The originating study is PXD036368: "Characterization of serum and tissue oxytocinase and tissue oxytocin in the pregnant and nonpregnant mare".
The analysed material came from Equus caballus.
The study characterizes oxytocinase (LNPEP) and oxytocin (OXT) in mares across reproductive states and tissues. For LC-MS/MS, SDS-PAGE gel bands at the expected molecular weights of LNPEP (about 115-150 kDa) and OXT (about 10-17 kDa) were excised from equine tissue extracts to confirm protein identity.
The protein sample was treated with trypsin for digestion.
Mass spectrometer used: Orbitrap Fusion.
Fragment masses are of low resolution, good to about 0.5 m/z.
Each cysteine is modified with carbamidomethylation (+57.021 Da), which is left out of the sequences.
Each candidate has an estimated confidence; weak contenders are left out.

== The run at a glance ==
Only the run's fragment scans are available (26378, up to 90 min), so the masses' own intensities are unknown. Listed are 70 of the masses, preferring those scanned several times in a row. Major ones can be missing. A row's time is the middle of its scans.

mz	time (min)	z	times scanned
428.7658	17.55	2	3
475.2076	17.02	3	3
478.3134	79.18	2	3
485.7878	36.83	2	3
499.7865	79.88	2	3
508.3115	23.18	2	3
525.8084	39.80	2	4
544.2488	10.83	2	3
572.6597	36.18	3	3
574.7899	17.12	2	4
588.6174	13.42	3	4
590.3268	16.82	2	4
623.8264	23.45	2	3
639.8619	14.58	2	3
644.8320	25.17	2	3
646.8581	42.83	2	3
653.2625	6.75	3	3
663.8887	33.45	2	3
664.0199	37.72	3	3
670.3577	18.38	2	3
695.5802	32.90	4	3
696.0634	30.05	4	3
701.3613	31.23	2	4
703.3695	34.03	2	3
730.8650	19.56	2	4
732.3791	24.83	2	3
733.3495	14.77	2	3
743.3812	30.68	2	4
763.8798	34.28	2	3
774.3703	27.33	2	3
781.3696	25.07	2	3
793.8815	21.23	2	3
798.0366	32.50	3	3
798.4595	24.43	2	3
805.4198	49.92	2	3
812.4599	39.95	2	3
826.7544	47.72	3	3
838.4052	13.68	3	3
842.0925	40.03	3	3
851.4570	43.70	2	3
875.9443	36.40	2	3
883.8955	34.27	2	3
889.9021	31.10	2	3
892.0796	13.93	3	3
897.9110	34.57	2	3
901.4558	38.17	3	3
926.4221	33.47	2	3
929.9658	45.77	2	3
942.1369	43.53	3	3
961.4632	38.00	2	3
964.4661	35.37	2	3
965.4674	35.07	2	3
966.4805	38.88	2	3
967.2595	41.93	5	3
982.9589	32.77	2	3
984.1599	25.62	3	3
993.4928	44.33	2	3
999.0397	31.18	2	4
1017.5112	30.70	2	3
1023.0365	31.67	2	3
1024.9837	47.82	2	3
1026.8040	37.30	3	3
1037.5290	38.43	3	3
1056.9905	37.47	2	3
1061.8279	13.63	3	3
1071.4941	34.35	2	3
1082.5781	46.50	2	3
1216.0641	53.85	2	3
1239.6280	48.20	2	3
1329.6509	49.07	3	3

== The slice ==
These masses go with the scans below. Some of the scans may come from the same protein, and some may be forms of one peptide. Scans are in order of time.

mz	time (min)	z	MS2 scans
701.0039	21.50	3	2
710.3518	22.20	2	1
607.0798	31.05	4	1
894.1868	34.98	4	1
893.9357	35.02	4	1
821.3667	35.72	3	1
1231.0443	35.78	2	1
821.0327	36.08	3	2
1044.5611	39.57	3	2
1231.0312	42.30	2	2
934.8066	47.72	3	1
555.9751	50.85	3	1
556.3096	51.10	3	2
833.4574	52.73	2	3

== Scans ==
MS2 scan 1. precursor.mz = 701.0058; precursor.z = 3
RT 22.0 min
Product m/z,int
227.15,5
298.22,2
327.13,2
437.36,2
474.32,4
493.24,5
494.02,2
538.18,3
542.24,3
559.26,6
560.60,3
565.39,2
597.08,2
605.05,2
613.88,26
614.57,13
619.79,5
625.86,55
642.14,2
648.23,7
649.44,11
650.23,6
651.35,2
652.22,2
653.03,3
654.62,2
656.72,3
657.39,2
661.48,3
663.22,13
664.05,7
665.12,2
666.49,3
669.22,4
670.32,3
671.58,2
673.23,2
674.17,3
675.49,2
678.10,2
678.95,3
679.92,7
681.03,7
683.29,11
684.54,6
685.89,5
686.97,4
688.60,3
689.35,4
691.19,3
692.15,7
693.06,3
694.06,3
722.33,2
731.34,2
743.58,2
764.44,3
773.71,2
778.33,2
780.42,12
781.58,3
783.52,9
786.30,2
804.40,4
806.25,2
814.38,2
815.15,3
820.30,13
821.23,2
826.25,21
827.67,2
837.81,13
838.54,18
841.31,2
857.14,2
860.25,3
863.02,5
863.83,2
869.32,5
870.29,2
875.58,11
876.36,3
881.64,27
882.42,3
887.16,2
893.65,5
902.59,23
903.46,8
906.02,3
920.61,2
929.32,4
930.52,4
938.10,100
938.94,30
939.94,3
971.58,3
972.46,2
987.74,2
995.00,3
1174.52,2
Proposed sequence: LLAEDM[Oxidation]DAPGSPNSHIVYR
Certainty: high, 99%
Protein: Cadherin-16 (CDH16, F6S9P9)
Fragment assignments:
mz,ion
227.15,b2
298.22,b3
437.36,y3
542.24,b5
613.88,y11++
625.86,y17+++
649.44,y12++
689.35,b6
780.42,y14++
804.40,b7
837.81,y15++
875.58,b8
902.59,y16++
938.10,y17++

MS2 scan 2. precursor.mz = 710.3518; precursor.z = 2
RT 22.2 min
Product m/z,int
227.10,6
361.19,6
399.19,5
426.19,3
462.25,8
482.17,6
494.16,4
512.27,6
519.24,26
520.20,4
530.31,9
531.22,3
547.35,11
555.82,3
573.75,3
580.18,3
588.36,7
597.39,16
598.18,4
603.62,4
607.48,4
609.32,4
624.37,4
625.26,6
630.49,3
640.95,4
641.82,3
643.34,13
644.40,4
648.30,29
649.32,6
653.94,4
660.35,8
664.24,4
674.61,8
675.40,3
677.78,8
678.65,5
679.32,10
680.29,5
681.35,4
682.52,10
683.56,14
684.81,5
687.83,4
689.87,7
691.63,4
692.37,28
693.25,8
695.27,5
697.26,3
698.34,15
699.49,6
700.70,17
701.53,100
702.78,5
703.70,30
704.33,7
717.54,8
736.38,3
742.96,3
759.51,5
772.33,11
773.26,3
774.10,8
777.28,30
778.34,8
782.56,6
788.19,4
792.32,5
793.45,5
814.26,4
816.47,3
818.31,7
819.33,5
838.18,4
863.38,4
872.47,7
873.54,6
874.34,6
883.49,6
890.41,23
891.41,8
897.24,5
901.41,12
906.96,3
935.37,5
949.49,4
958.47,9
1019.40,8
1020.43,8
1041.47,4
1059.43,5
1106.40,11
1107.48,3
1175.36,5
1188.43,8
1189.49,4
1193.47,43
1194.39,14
Proposed sequence: LLSSELEEGTEGR
Certainty: high, 99%
Protein: Cadherin-16 (CDH16, F6S9P9)
Fragment assignments:
mz,ion
227.10,b2
361.19,y3
462.25,y4
512.27,b5-H2O
519.24,y5
520.20,y5 isotope
530.31,b5
531.22,b5 isotope
597.39,y11++
625.26,b6-H2O
643.34,b6
644.40,b6 isotope
648.30,y6
649.32,y6 isotope
701.53,p-H2O++
772.33,b7
773.26,b7 isotope
777.28,y7
778.34,y7 isotope
872.47,y8-H2O
883.49,b8-H2O
890.41,y8
891.41,y8 isotope
901.41,b8
958.47,b9
1019.40,y9
1041.47,b10-H2O
1059.43,b10
1106.40,y10
1107.48,y10 isotope
1193.47,y11
1194.39,y11 isotope

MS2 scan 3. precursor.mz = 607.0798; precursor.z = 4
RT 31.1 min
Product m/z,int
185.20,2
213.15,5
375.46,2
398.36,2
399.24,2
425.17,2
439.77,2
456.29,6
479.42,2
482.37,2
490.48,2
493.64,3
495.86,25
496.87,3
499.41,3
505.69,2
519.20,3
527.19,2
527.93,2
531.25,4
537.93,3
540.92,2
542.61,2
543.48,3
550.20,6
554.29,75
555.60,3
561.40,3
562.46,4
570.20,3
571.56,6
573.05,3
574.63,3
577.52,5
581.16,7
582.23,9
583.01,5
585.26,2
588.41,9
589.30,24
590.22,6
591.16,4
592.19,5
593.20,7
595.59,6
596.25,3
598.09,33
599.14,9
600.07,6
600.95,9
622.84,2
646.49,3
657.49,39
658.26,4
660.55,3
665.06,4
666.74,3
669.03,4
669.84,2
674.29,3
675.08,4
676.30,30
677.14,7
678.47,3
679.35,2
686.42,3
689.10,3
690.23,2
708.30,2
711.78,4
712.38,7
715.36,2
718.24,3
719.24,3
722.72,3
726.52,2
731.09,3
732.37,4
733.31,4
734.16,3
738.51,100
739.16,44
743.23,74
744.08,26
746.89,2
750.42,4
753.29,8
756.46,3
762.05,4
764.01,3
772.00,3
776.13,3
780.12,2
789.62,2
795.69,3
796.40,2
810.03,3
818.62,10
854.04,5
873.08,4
Proposed sequence: VLWGPQPVLVHVKDENDQVPR
Certainty: high, 98%
Protein: Cadherin-16 (CDH16, F6S9P9)
Fragment assignments:
mz,ion
213.15,b2
399.24,b3
456.29,b4
495.86,b9++
657.49,y17+++
738.51,y19+++

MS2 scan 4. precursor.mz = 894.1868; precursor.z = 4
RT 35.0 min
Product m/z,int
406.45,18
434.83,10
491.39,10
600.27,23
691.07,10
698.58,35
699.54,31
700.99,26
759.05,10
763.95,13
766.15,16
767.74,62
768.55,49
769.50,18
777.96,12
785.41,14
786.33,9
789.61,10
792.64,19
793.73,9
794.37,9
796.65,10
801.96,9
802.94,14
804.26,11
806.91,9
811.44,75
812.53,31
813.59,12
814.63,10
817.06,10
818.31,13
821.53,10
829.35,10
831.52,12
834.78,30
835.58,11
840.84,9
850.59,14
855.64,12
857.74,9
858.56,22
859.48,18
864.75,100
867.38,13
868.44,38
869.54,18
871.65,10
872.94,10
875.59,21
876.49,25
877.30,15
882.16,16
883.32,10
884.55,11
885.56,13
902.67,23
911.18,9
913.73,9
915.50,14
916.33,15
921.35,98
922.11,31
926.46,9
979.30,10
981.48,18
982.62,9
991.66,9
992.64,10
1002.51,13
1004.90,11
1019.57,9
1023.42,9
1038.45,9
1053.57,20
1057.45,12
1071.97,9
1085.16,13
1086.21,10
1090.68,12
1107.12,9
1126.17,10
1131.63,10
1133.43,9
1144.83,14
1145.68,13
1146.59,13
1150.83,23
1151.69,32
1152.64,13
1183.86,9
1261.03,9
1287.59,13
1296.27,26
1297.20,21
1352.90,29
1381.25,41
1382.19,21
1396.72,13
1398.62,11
Proposed sequence: QDHGVIVSGPSEDPDLAGGHGPYSFALGPNPTVQR at M+2
Certainty: fairly high, 90%
Protein: Cadherin-16 (CDH16, F6S9P9)
Fragment assignments:
mz,ion
767.74,b15++
811.44,y7
812.53,y7 isotope
864.75,b26+++
868.44,y8
869.54,y8 isotope
916.33,b19++
921.35,b28+++
981.48,y9
982.62,y9 isotope
1126.17,y22++
1183.86,y23++
1296.27,b26++
1352.90,b27++
1381.25,b28++

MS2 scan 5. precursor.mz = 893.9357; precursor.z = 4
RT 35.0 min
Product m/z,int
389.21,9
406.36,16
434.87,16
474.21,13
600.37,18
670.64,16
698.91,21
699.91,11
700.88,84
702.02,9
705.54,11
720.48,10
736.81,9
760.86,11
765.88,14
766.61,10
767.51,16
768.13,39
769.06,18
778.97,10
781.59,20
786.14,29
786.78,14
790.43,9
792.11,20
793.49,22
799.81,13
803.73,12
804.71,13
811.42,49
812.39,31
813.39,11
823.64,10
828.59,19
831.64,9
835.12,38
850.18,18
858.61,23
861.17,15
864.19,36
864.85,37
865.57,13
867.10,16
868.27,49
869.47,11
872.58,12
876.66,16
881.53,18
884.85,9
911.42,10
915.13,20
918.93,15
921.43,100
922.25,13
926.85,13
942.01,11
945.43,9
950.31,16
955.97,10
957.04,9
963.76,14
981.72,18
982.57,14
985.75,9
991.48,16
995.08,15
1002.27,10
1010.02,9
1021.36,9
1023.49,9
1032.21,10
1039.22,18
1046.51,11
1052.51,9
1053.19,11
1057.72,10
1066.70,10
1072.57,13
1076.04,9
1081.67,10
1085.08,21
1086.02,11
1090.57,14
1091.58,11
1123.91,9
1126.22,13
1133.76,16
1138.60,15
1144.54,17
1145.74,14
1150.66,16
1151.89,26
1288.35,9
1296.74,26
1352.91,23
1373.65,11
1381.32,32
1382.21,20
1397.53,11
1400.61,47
Proposed sequence: QDHGVIVSGPSEDPDLAGGHGPYSFALGPNPTVQR at M+1
Certainty: fairly high, 90%
Protein: Cadherin-16 (CDH16, F6S9P9)
Fragment assignments:
mz,ion
600.37,y5
767.51,b15++
811.42,y7
812.39,y7 isotope
864.85,b26+++
868.27,y8
869.47,y8 isotope
921.43,b28+++
963.76,y19++
981.72,y9
982.57,y9 isotope
1052.51,y10
1126.22,y22++
1352.91,b27++
1381.32,b28++
1400.61,b14-H2O

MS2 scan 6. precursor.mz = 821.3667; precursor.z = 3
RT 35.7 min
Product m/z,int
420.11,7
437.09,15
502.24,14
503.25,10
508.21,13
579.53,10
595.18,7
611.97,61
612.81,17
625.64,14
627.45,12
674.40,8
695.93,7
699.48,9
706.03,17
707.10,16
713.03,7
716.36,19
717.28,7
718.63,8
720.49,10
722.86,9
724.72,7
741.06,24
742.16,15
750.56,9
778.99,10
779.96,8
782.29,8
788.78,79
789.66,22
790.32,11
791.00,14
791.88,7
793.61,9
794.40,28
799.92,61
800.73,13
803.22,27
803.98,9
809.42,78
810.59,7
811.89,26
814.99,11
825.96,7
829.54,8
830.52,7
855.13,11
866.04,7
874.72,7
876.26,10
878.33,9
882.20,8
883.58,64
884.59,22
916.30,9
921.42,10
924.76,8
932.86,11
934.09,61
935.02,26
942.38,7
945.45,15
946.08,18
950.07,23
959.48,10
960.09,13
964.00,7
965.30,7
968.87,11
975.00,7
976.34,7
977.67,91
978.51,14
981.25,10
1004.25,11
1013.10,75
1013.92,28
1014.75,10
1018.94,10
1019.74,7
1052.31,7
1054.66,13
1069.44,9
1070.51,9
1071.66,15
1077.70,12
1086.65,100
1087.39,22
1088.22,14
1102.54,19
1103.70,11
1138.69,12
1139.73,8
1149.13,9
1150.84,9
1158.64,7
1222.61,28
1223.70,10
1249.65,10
Proposed sequence: CEM[Oxidation]ASTGEVACFGESIHTAFLK at M+1
Certainty: high, 99%
Protein: Carbamoyl-phosphate synthase [ammonia], mitochondrial (CPS1, A0A5F5PLR6)
Fragment assignments:
mz,ion
437.09,b3
508.21,b4
579.53,y5
595.18,b5
625.64,y11++
716.36,y6
717.28,y6 isotope
741.06,y13++
790.32,y14++
829.54,y7
855.13,y15++
882.20,b8
883.58,y16++
934.09,y17++
977.67,y18++
981.25,b9
1013.10,y19++
1052.31,b10
1086.65,y20++
1102.54,y10
1103.70,y10 isotope
1249.65,y11

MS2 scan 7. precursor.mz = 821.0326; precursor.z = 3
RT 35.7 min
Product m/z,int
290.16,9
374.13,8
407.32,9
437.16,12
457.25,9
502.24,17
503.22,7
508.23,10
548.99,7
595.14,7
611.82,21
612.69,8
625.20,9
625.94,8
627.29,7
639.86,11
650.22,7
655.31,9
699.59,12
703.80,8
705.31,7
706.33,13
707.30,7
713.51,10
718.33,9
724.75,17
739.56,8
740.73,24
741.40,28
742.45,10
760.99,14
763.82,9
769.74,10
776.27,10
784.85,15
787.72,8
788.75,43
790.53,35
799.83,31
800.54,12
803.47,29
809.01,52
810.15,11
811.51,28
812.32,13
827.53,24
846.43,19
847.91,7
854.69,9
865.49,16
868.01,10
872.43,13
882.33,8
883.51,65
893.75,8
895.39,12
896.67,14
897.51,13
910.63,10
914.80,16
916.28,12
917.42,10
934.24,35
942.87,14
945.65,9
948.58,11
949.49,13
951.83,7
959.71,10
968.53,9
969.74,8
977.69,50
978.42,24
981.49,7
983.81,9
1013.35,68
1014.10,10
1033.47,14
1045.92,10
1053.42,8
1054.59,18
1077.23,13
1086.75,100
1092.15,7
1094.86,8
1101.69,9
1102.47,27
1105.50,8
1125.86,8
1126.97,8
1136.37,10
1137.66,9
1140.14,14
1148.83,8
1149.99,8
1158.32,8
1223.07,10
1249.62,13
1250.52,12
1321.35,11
Proposed sequence: CEM[Oxidation]ASTGEVACFGESIHTAFLK
Certainty: high, 99%
Protein: Carbamoyl-phosphate synthase [ammonia], mitochondrial (CPS1, A0A5F5PLR6)
Fragment assignments:
mz,ion
290.16,b2
407.32,y3
437.16,b3
508.23,b4
595.14,b5
705.31,y12++
790.53,y14++
811.51,y7-H2O
812.32,y7-H2O isotope
882.33,b8
883.51,y16++
934.24,y17++
977.69,y18++
981.49,b9
1013.35,y19++
1086.75,y20++
1101.69,b20++
1102.47,y10
1158.32,b21++
1249.62,y11
1250.52,y11 isotope

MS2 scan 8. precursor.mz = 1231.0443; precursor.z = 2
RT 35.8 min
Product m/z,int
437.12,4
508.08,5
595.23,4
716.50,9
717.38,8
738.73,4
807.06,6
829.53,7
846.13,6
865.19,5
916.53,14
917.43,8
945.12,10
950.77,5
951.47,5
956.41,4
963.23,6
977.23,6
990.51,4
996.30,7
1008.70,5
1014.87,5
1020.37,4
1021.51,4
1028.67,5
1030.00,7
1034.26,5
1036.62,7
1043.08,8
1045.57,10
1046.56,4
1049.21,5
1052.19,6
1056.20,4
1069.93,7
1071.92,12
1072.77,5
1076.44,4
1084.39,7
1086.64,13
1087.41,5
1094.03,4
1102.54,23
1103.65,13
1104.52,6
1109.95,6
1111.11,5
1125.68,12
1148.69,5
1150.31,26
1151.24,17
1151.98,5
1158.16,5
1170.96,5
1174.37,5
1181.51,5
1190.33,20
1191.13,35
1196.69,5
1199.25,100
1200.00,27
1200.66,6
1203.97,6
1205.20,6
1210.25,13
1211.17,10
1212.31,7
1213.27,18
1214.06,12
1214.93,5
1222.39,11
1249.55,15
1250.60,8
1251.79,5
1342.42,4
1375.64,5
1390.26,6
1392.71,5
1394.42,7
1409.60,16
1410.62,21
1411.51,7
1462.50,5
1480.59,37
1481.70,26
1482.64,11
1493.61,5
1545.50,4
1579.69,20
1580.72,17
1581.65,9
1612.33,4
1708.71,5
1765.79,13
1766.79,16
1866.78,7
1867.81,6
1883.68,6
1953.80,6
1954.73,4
Same neutral mass as scan 7, in a different charge state and at about the same time. Recurring here: that scan's b3, b4, b5, y10, y11 and y20++.
Proposed sequence: CEM[Oxidation]ASTGEVACFGESIHTAFLK
Certainty: high, 99%
Protein: Carbamoyl-phosphate synthase [ammonia], mitochondrial (CPS1, A0A5F5PLR6)
Fragment assignments:
mz,ion
437.12,b3
508.08,b4
595.23,b5
716.50,y6
829.53,y7
916.53,y8
917.43,y8 isotope
963.23,b9-H2O
1034.26,b10-H2O
1045.57,y9
1046.56,y9 isotope
1052.19,b10
1086.64,y20++
1102.54,y10
1103.65,y10 isotope
1212.31,b11
1249.55,y11
1250.60,y11 isotope
1409.60,y12
1480.59,y13
1481.70,y13 isotope
1545.50,b14
1579.69,y14
1580.72,y14 isotope
1708.71,y15
1765.79,y16
1766.79,y16 isotope
1866.78,y17
1867.81,y17 isotope
1953.80,y18
1954.73,y18 isotope

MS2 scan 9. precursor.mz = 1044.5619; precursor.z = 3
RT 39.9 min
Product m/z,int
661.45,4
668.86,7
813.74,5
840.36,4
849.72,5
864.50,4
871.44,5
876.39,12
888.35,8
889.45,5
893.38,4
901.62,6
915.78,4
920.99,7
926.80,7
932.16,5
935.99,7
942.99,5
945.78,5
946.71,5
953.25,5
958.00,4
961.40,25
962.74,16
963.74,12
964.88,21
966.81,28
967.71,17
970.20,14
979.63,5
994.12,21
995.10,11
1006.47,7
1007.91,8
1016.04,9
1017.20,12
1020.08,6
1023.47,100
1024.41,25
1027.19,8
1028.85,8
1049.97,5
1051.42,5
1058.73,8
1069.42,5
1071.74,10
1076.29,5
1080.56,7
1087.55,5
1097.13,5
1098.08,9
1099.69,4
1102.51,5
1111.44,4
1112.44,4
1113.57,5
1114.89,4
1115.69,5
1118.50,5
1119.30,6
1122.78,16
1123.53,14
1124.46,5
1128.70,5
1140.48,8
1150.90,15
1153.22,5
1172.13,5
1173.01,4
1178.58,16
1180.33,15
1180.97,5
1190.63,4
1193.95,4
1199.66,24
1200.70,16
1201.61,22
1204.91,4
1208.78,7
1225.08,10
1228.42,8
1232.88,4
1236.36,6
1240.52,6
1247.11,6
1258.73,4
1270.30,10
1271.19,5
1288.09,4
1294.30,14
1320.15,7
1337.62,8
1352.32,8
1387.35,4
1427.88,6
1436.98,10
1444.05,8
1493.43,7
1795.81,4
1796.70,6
Proposed sequence: VM[Oxidation]IGENIDEKPLPTLEHPIIPADYVAIK
Certainty: high, 99%
Protein: Carbamoyl-phosphate synthase [ammonia], mitochondrial (CPS1, A0A5F5PLR6)
Fragment assignments:
mz,ion
840.36,y15++
876.39,y8
888.35,b8
889.45,b8 isotope
962.74,y26+++
966.81,b17++
994.12,y18++
1017.20,b9
1102.51,y10
1122.78,y20++
1180.33,y21++
1199.66,y11
1200.70,y11 isotope
1270.30,b23++
1337.62,b12-H2O
1436.98,b26++
1795.81,b16
1796.70,b16 isotope

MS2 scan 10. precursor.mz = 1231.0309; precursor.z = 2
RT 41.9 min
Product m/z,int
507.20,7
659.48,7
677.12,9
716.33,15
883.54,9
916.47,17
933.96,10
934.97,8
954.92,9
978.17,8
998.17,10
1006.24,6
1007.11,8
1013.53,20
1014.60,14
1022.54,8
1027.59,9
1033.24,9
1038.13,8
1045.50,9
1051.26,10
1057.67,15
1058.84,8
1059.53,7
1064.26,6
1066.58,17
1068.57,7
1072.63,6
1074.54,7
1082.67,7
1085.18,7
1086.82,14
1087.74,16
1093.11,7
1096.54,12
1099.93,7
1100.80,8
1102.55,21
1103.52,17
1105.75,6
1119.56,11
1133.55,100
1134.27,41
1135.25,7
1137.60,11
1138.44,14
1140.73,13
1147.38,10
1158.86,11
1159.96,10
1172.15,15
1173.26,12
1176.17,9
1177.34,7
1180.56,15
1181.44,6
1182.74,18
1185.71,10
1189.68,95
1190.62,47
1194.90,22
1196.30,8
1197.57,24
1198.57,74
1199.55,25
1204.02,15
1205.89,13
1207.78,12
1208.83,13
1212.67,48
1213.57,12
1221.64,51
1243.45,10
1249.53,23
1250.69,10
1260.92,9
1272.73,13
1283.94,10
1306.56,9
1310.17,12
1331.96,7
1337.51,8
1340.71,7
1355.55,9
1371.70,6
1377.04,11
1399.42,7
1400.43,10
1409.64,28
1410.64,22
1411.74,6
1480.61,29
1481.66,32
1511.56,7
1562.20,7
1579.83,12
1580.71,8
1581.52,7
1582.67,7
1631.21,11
Same precursor as scan 8, but 6 min later. Recurring here: scan 8's y6, y8, y9, y10, y11, y12, y13 and y14.
Proposed sequence: CEM[Oxidation]ASTGEVACFGESIHTAFLK
Certainty: fairly high, 90%
Protein: Carbamoyl-phosphate synthase [ammonia], mitochondrial (CPS1, A0A5F5PLR6)
Fragment assignments:
mz,ion
716.33,y6
883.54,y16++
916.47,y8
933.96,y17++
1045.50,y9
1102.55,y10
1103.52,y10 isotope
1221.64,p-H2O++
1249.53,y11
1250.69,y11 isotope
1399.42,b13-NH3
1409.64,y12
1410.64,y12 isotope
1480.61,y13
1481.66,y13 isotope
1579.83,y14
1580.71,y14 isotope

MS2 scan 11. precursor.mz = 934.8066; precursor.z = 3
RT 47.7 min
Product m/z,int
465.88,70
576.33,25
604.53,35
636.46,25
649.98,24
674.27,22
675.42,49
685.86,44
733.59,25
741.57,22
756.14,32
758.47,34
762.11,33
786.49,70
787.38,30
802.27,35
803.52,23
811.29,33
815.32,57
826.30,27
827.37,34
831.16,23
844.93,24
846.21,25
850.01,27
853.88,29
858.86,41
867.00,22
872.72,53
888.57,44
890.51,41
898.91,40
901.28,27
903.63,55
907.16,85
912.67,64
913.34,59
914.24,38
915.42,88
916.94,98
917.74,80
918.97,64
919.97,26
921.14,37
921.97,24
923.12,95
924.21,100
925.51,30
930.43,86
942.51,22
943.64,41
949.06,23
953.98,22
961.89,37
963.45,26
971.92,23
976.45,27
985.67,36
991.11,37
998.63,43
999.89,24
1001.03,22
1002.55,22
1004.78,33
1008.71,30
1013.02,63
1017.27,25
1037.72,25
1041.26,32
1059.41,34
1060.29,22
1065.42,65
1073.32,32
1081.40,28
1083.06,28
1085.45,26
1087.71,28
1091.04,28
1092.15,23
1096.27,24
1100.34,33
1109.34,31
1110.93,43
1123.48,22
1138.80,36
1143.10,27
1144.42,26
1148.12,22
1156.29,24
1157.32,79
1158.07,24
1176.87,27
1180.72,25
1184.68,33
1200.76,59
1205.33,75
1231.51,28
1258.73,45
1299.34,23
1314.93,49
Proposed sequence: GTRPGIPFLFLVASDGDEPGTANSDLR
Certainty: high, 99%
Protein: Cadherin-16 (CDH16, F6S9P9)
Fragment assignments:
mz,ion
604.53,y5
649.98,b12++
674.27,y13++
675.42,y6
685.86,b13++
786.49,b15++
802.27,y16++
826.30,b8
858.86,y17++
872.72,b17++
930.43,y9
985.67,b19++
1059.41,y10
1060.29,y10 isotope
1100.34,b22++
1110.93,y21++
1157.32,b23++
1200.76,b24++
1231.51,y12
1314.93,b26++

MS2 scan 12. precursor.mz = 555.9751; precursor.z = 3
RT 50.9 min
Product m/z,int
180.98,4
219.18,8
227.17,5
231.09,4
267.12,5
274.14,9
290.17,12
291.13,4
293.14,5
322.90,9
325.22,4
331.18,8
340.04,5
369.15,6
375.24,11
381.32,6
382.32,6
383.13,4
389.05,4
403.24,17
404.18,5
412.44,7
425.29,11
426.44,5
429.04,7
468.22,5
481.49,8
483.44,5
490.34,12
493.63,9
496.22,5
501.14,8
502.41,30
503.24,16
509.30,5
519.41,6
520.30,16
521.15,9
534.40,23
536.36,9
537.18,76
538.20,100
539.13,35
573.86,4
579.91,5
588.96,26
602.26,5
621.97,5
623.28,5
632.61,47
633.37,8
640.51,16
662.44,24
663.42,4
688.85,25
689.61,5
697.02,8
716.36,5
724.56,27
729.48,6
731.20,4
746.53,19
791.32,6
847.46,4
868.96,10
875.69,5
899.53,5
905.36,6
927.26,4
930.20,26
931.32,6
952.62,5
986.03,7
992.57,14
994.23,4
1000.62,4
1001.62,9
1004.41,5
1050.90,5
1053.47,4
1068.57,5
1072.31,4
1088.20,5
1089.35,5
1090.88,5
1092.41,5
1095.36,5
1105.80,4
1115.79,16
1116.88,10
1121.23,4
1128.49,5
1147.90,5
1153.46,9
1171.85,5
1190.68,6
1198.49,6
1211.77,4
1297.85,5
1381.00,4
Proposed sequence: AFAISGPFNVQFLVR
Certainty: high, 99%
Protein: Carbamoyl-phosphate synthase [ammonia], mitochondrial (CPS1, A0A5F5PLR6)
Fragment assignments:
mz,ion
219.18,b2
274.14,y2
290.17,b3
322.90,b7++
375.24,a4
381.32,y6++
403.24,b4
404.18,b4 isotope
490.34,b5
502.41,b10++
534.40,y4
588.96,y10++
632.61,y11++
640.51,b12++
662.44,y5
663.42,y5 isotope
688.85,y12++
697.02,b13++
724.56,y13++
746.53,b14++
875.69,y7

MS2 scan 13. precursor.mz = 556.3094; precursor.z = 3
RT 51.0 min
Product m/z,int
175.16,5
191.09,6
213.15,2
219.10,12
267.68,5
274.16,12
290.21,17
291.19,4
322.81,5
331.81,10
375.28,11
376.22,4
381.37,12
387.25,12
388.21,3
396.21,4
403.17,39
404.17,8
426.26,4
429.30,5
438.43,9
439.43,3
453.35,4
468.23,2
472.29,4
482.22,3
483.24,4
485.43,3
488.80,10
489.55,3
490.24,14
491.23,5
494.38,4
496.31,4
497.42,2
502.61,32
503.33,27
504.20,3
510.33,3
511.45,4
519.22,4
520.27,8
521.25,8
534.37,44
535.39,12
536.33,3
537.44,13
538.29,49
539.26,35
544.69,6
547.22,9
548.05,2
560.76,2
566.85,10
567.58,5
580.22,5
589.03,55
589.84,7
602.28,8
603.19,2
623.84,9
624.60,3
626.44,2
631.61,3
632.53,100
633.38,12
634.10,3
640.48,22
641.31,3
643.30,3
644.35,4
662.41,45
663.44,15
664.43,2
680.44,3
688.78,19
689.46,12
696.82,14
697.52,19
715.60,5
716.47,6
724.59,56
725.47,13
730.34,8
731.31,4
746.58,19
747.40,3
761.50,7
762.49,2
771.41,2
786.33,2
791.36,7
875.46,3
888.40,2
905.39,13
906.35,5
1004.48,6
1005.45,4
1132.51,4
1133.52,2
Proposed sequence: AFAISGPFNVQFLVR at M+1
Certainty: high, 99%
Protein: Carbamoyl-phosphate synthase [ammonia], mitochondrial (CPS1, A0A5F5PLR6)
Fragment assignments:
mz,ion
175.16,y1
191.09,a2
219.10,b2
274.16,y2
290.21,b3
331.81,y5++
381.37,y6++
387.25,y3
388.21,y3 isotope
396.21,b8++
403.17,b4
404.17,b4 isotope
438.43,y7++
490.24,b5
491.23,b5 isotope
502.61,b10++
534.37,y4
535.39,y4 isotope
547.22,b6
548.05,b6 isotope
566.85,b11++
589.03,y10++
623.84,y11-NH3++ or y11-H2O++
632.53,y11++
640.48,b12++
662.41,y5
663.44,y5 isotope
688.78,y12++
696.82,b13++
724.59,y13++
746.58,b14++
761.50,y6
762.49,y6 isotope
791.36,b8
875.46,y7
905.39,b9
906.35,b9 isotope
1004.48,b10
1005.45,b10 isotope
1132.51,b11
1133.52,b11 isotope

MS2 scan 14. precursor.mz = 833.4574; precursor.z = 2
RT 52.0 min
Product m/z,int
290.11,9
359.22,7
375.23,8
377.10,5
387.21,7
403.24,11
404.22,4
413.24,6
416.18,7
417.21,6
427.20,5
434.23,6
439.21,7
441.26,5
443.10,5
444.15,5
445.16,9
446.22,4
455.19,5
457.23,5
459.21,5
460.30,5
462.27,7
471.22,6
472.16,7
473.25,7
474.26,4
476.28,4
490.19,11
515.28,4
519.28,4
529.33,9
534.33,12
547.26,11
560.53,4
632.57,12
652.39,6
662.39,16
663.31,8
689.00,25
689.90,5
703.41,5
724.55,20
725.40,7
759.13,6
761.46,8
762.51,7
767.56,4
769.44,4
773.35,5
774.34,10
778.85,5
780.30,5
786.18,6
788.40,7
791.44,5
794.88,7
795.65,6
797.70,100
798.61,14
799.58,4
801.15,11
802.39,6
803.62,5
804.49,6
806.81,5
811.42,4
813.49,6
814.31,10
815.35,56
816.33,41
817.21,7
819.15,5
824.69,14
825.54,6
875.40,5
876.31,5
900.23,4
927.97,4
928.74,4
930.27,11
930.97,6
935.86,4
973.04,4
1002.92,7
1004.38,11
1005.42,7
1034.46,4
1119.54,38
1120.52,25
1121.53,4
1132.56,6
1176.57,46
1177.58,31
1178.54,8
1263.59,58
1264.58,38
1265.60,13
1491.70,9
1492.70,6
The same neutral mass as scan 12, in a different charge state. Recurring here: that scan's b4, b5, y4, y5, y7, y11++, y12++ and y13++.
Proposed sequence: AFAISGPFNVQFLVR
Certainty: high, 99%
Protein: Carbamoyl-phosphate synthase [ammonia], mitochondrial (CPS1, A0A5F5PLR6)
Fragment assignments:
mz,ion
290.11,b3
375.23,a4
387.21,y3
403.24,b4
404.22,b4 isotope
462.27,a5
472.16,b5-H2O
490.19,b5
519.28,a6
529.33,b6-H2O
534.33,y4
547.26,b6
632.57,y11++
662.39,y5
663.31,y5 isotope
689.00,y12++
724.55,y13++
761.46,y6
773.35,b8-H2O
774.34,b8-NH3
791.44,b8
797.70,y14++
824.69,p-H2O++
875.40,y7
1004.38,b10
1119.54,y9
1120.52,y9 isotope
1132.56,b11
1176.57,y10
1177.58,y10 isotope
1263.59,y11
1264.58,y11 isotope
1491.70,b14
1492.70,b14 isotope

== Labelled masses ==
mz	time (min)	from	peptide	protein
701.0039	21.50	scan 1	LLAEDM[Oxidation]DAPGSPNSHIVYR	CDH16
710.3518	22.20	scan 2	LLSSELEEGTEGR	CDH16
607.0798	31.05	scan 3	VLWGPQPVLVHVKDENDQVPR	CDH16
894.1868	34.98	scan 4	QDHGVIVSGPSEDPDLAGGHGPYSFALGPNPTVQR at M+2	CDH16
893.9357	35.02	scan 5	QDHGVIVSGPSEDPDLAGGHGPYSFALGPNPTVQR at M+1	CDH16
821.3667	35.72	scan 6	CEM[Oxidation]ASTGEVACFGESIHTAFLK at M+1	CPS1
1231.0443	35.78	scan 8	CEM[Oxidation]ASTGEVACFGESIHTAFLK	CPS1
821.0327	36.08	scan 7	CEM[Oxidation]ASTGEVACFGESIHTAFLK	CPS1
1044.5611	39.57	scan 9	VM[Oxidation]IGENIDEKPLPTLEHPIIPADYVAIK	CPS1
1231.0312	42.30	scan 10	CEM[Oxidation]ASTGEVACFGESIHTAFLK	CPS1
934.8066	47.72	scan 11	GTRPGIPFLFLVASDGDEPGTANSDLR	CDH16
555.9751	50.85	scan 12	AFAISGPFNVQFLVR	CPS1
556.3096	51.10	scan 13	AFAISGPFNVQFLVR at M+1	CPS1
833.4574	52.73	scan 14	AFAISGPFNVQFLVR	CPS1

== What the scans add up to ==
- Scans 1, 2, 3, 4, 5 and 11: 5 peptides of Cadherin-16 (CDH16, F6S9P9). These scans cover residues 105-125, 138-164, 358-389 and 704-738 of its 853 residues.
- Scans 6, 7, 8, 9, 10, 12, 13 and 14: 3 peptides of Carbamoyl-phosphate synthase [ammonia], mitochondrial (CPS1, A0A5F5PLR6). These scans cover residues 1249-1263, 1298-1325 and 1343-1364 of its 1516 residues.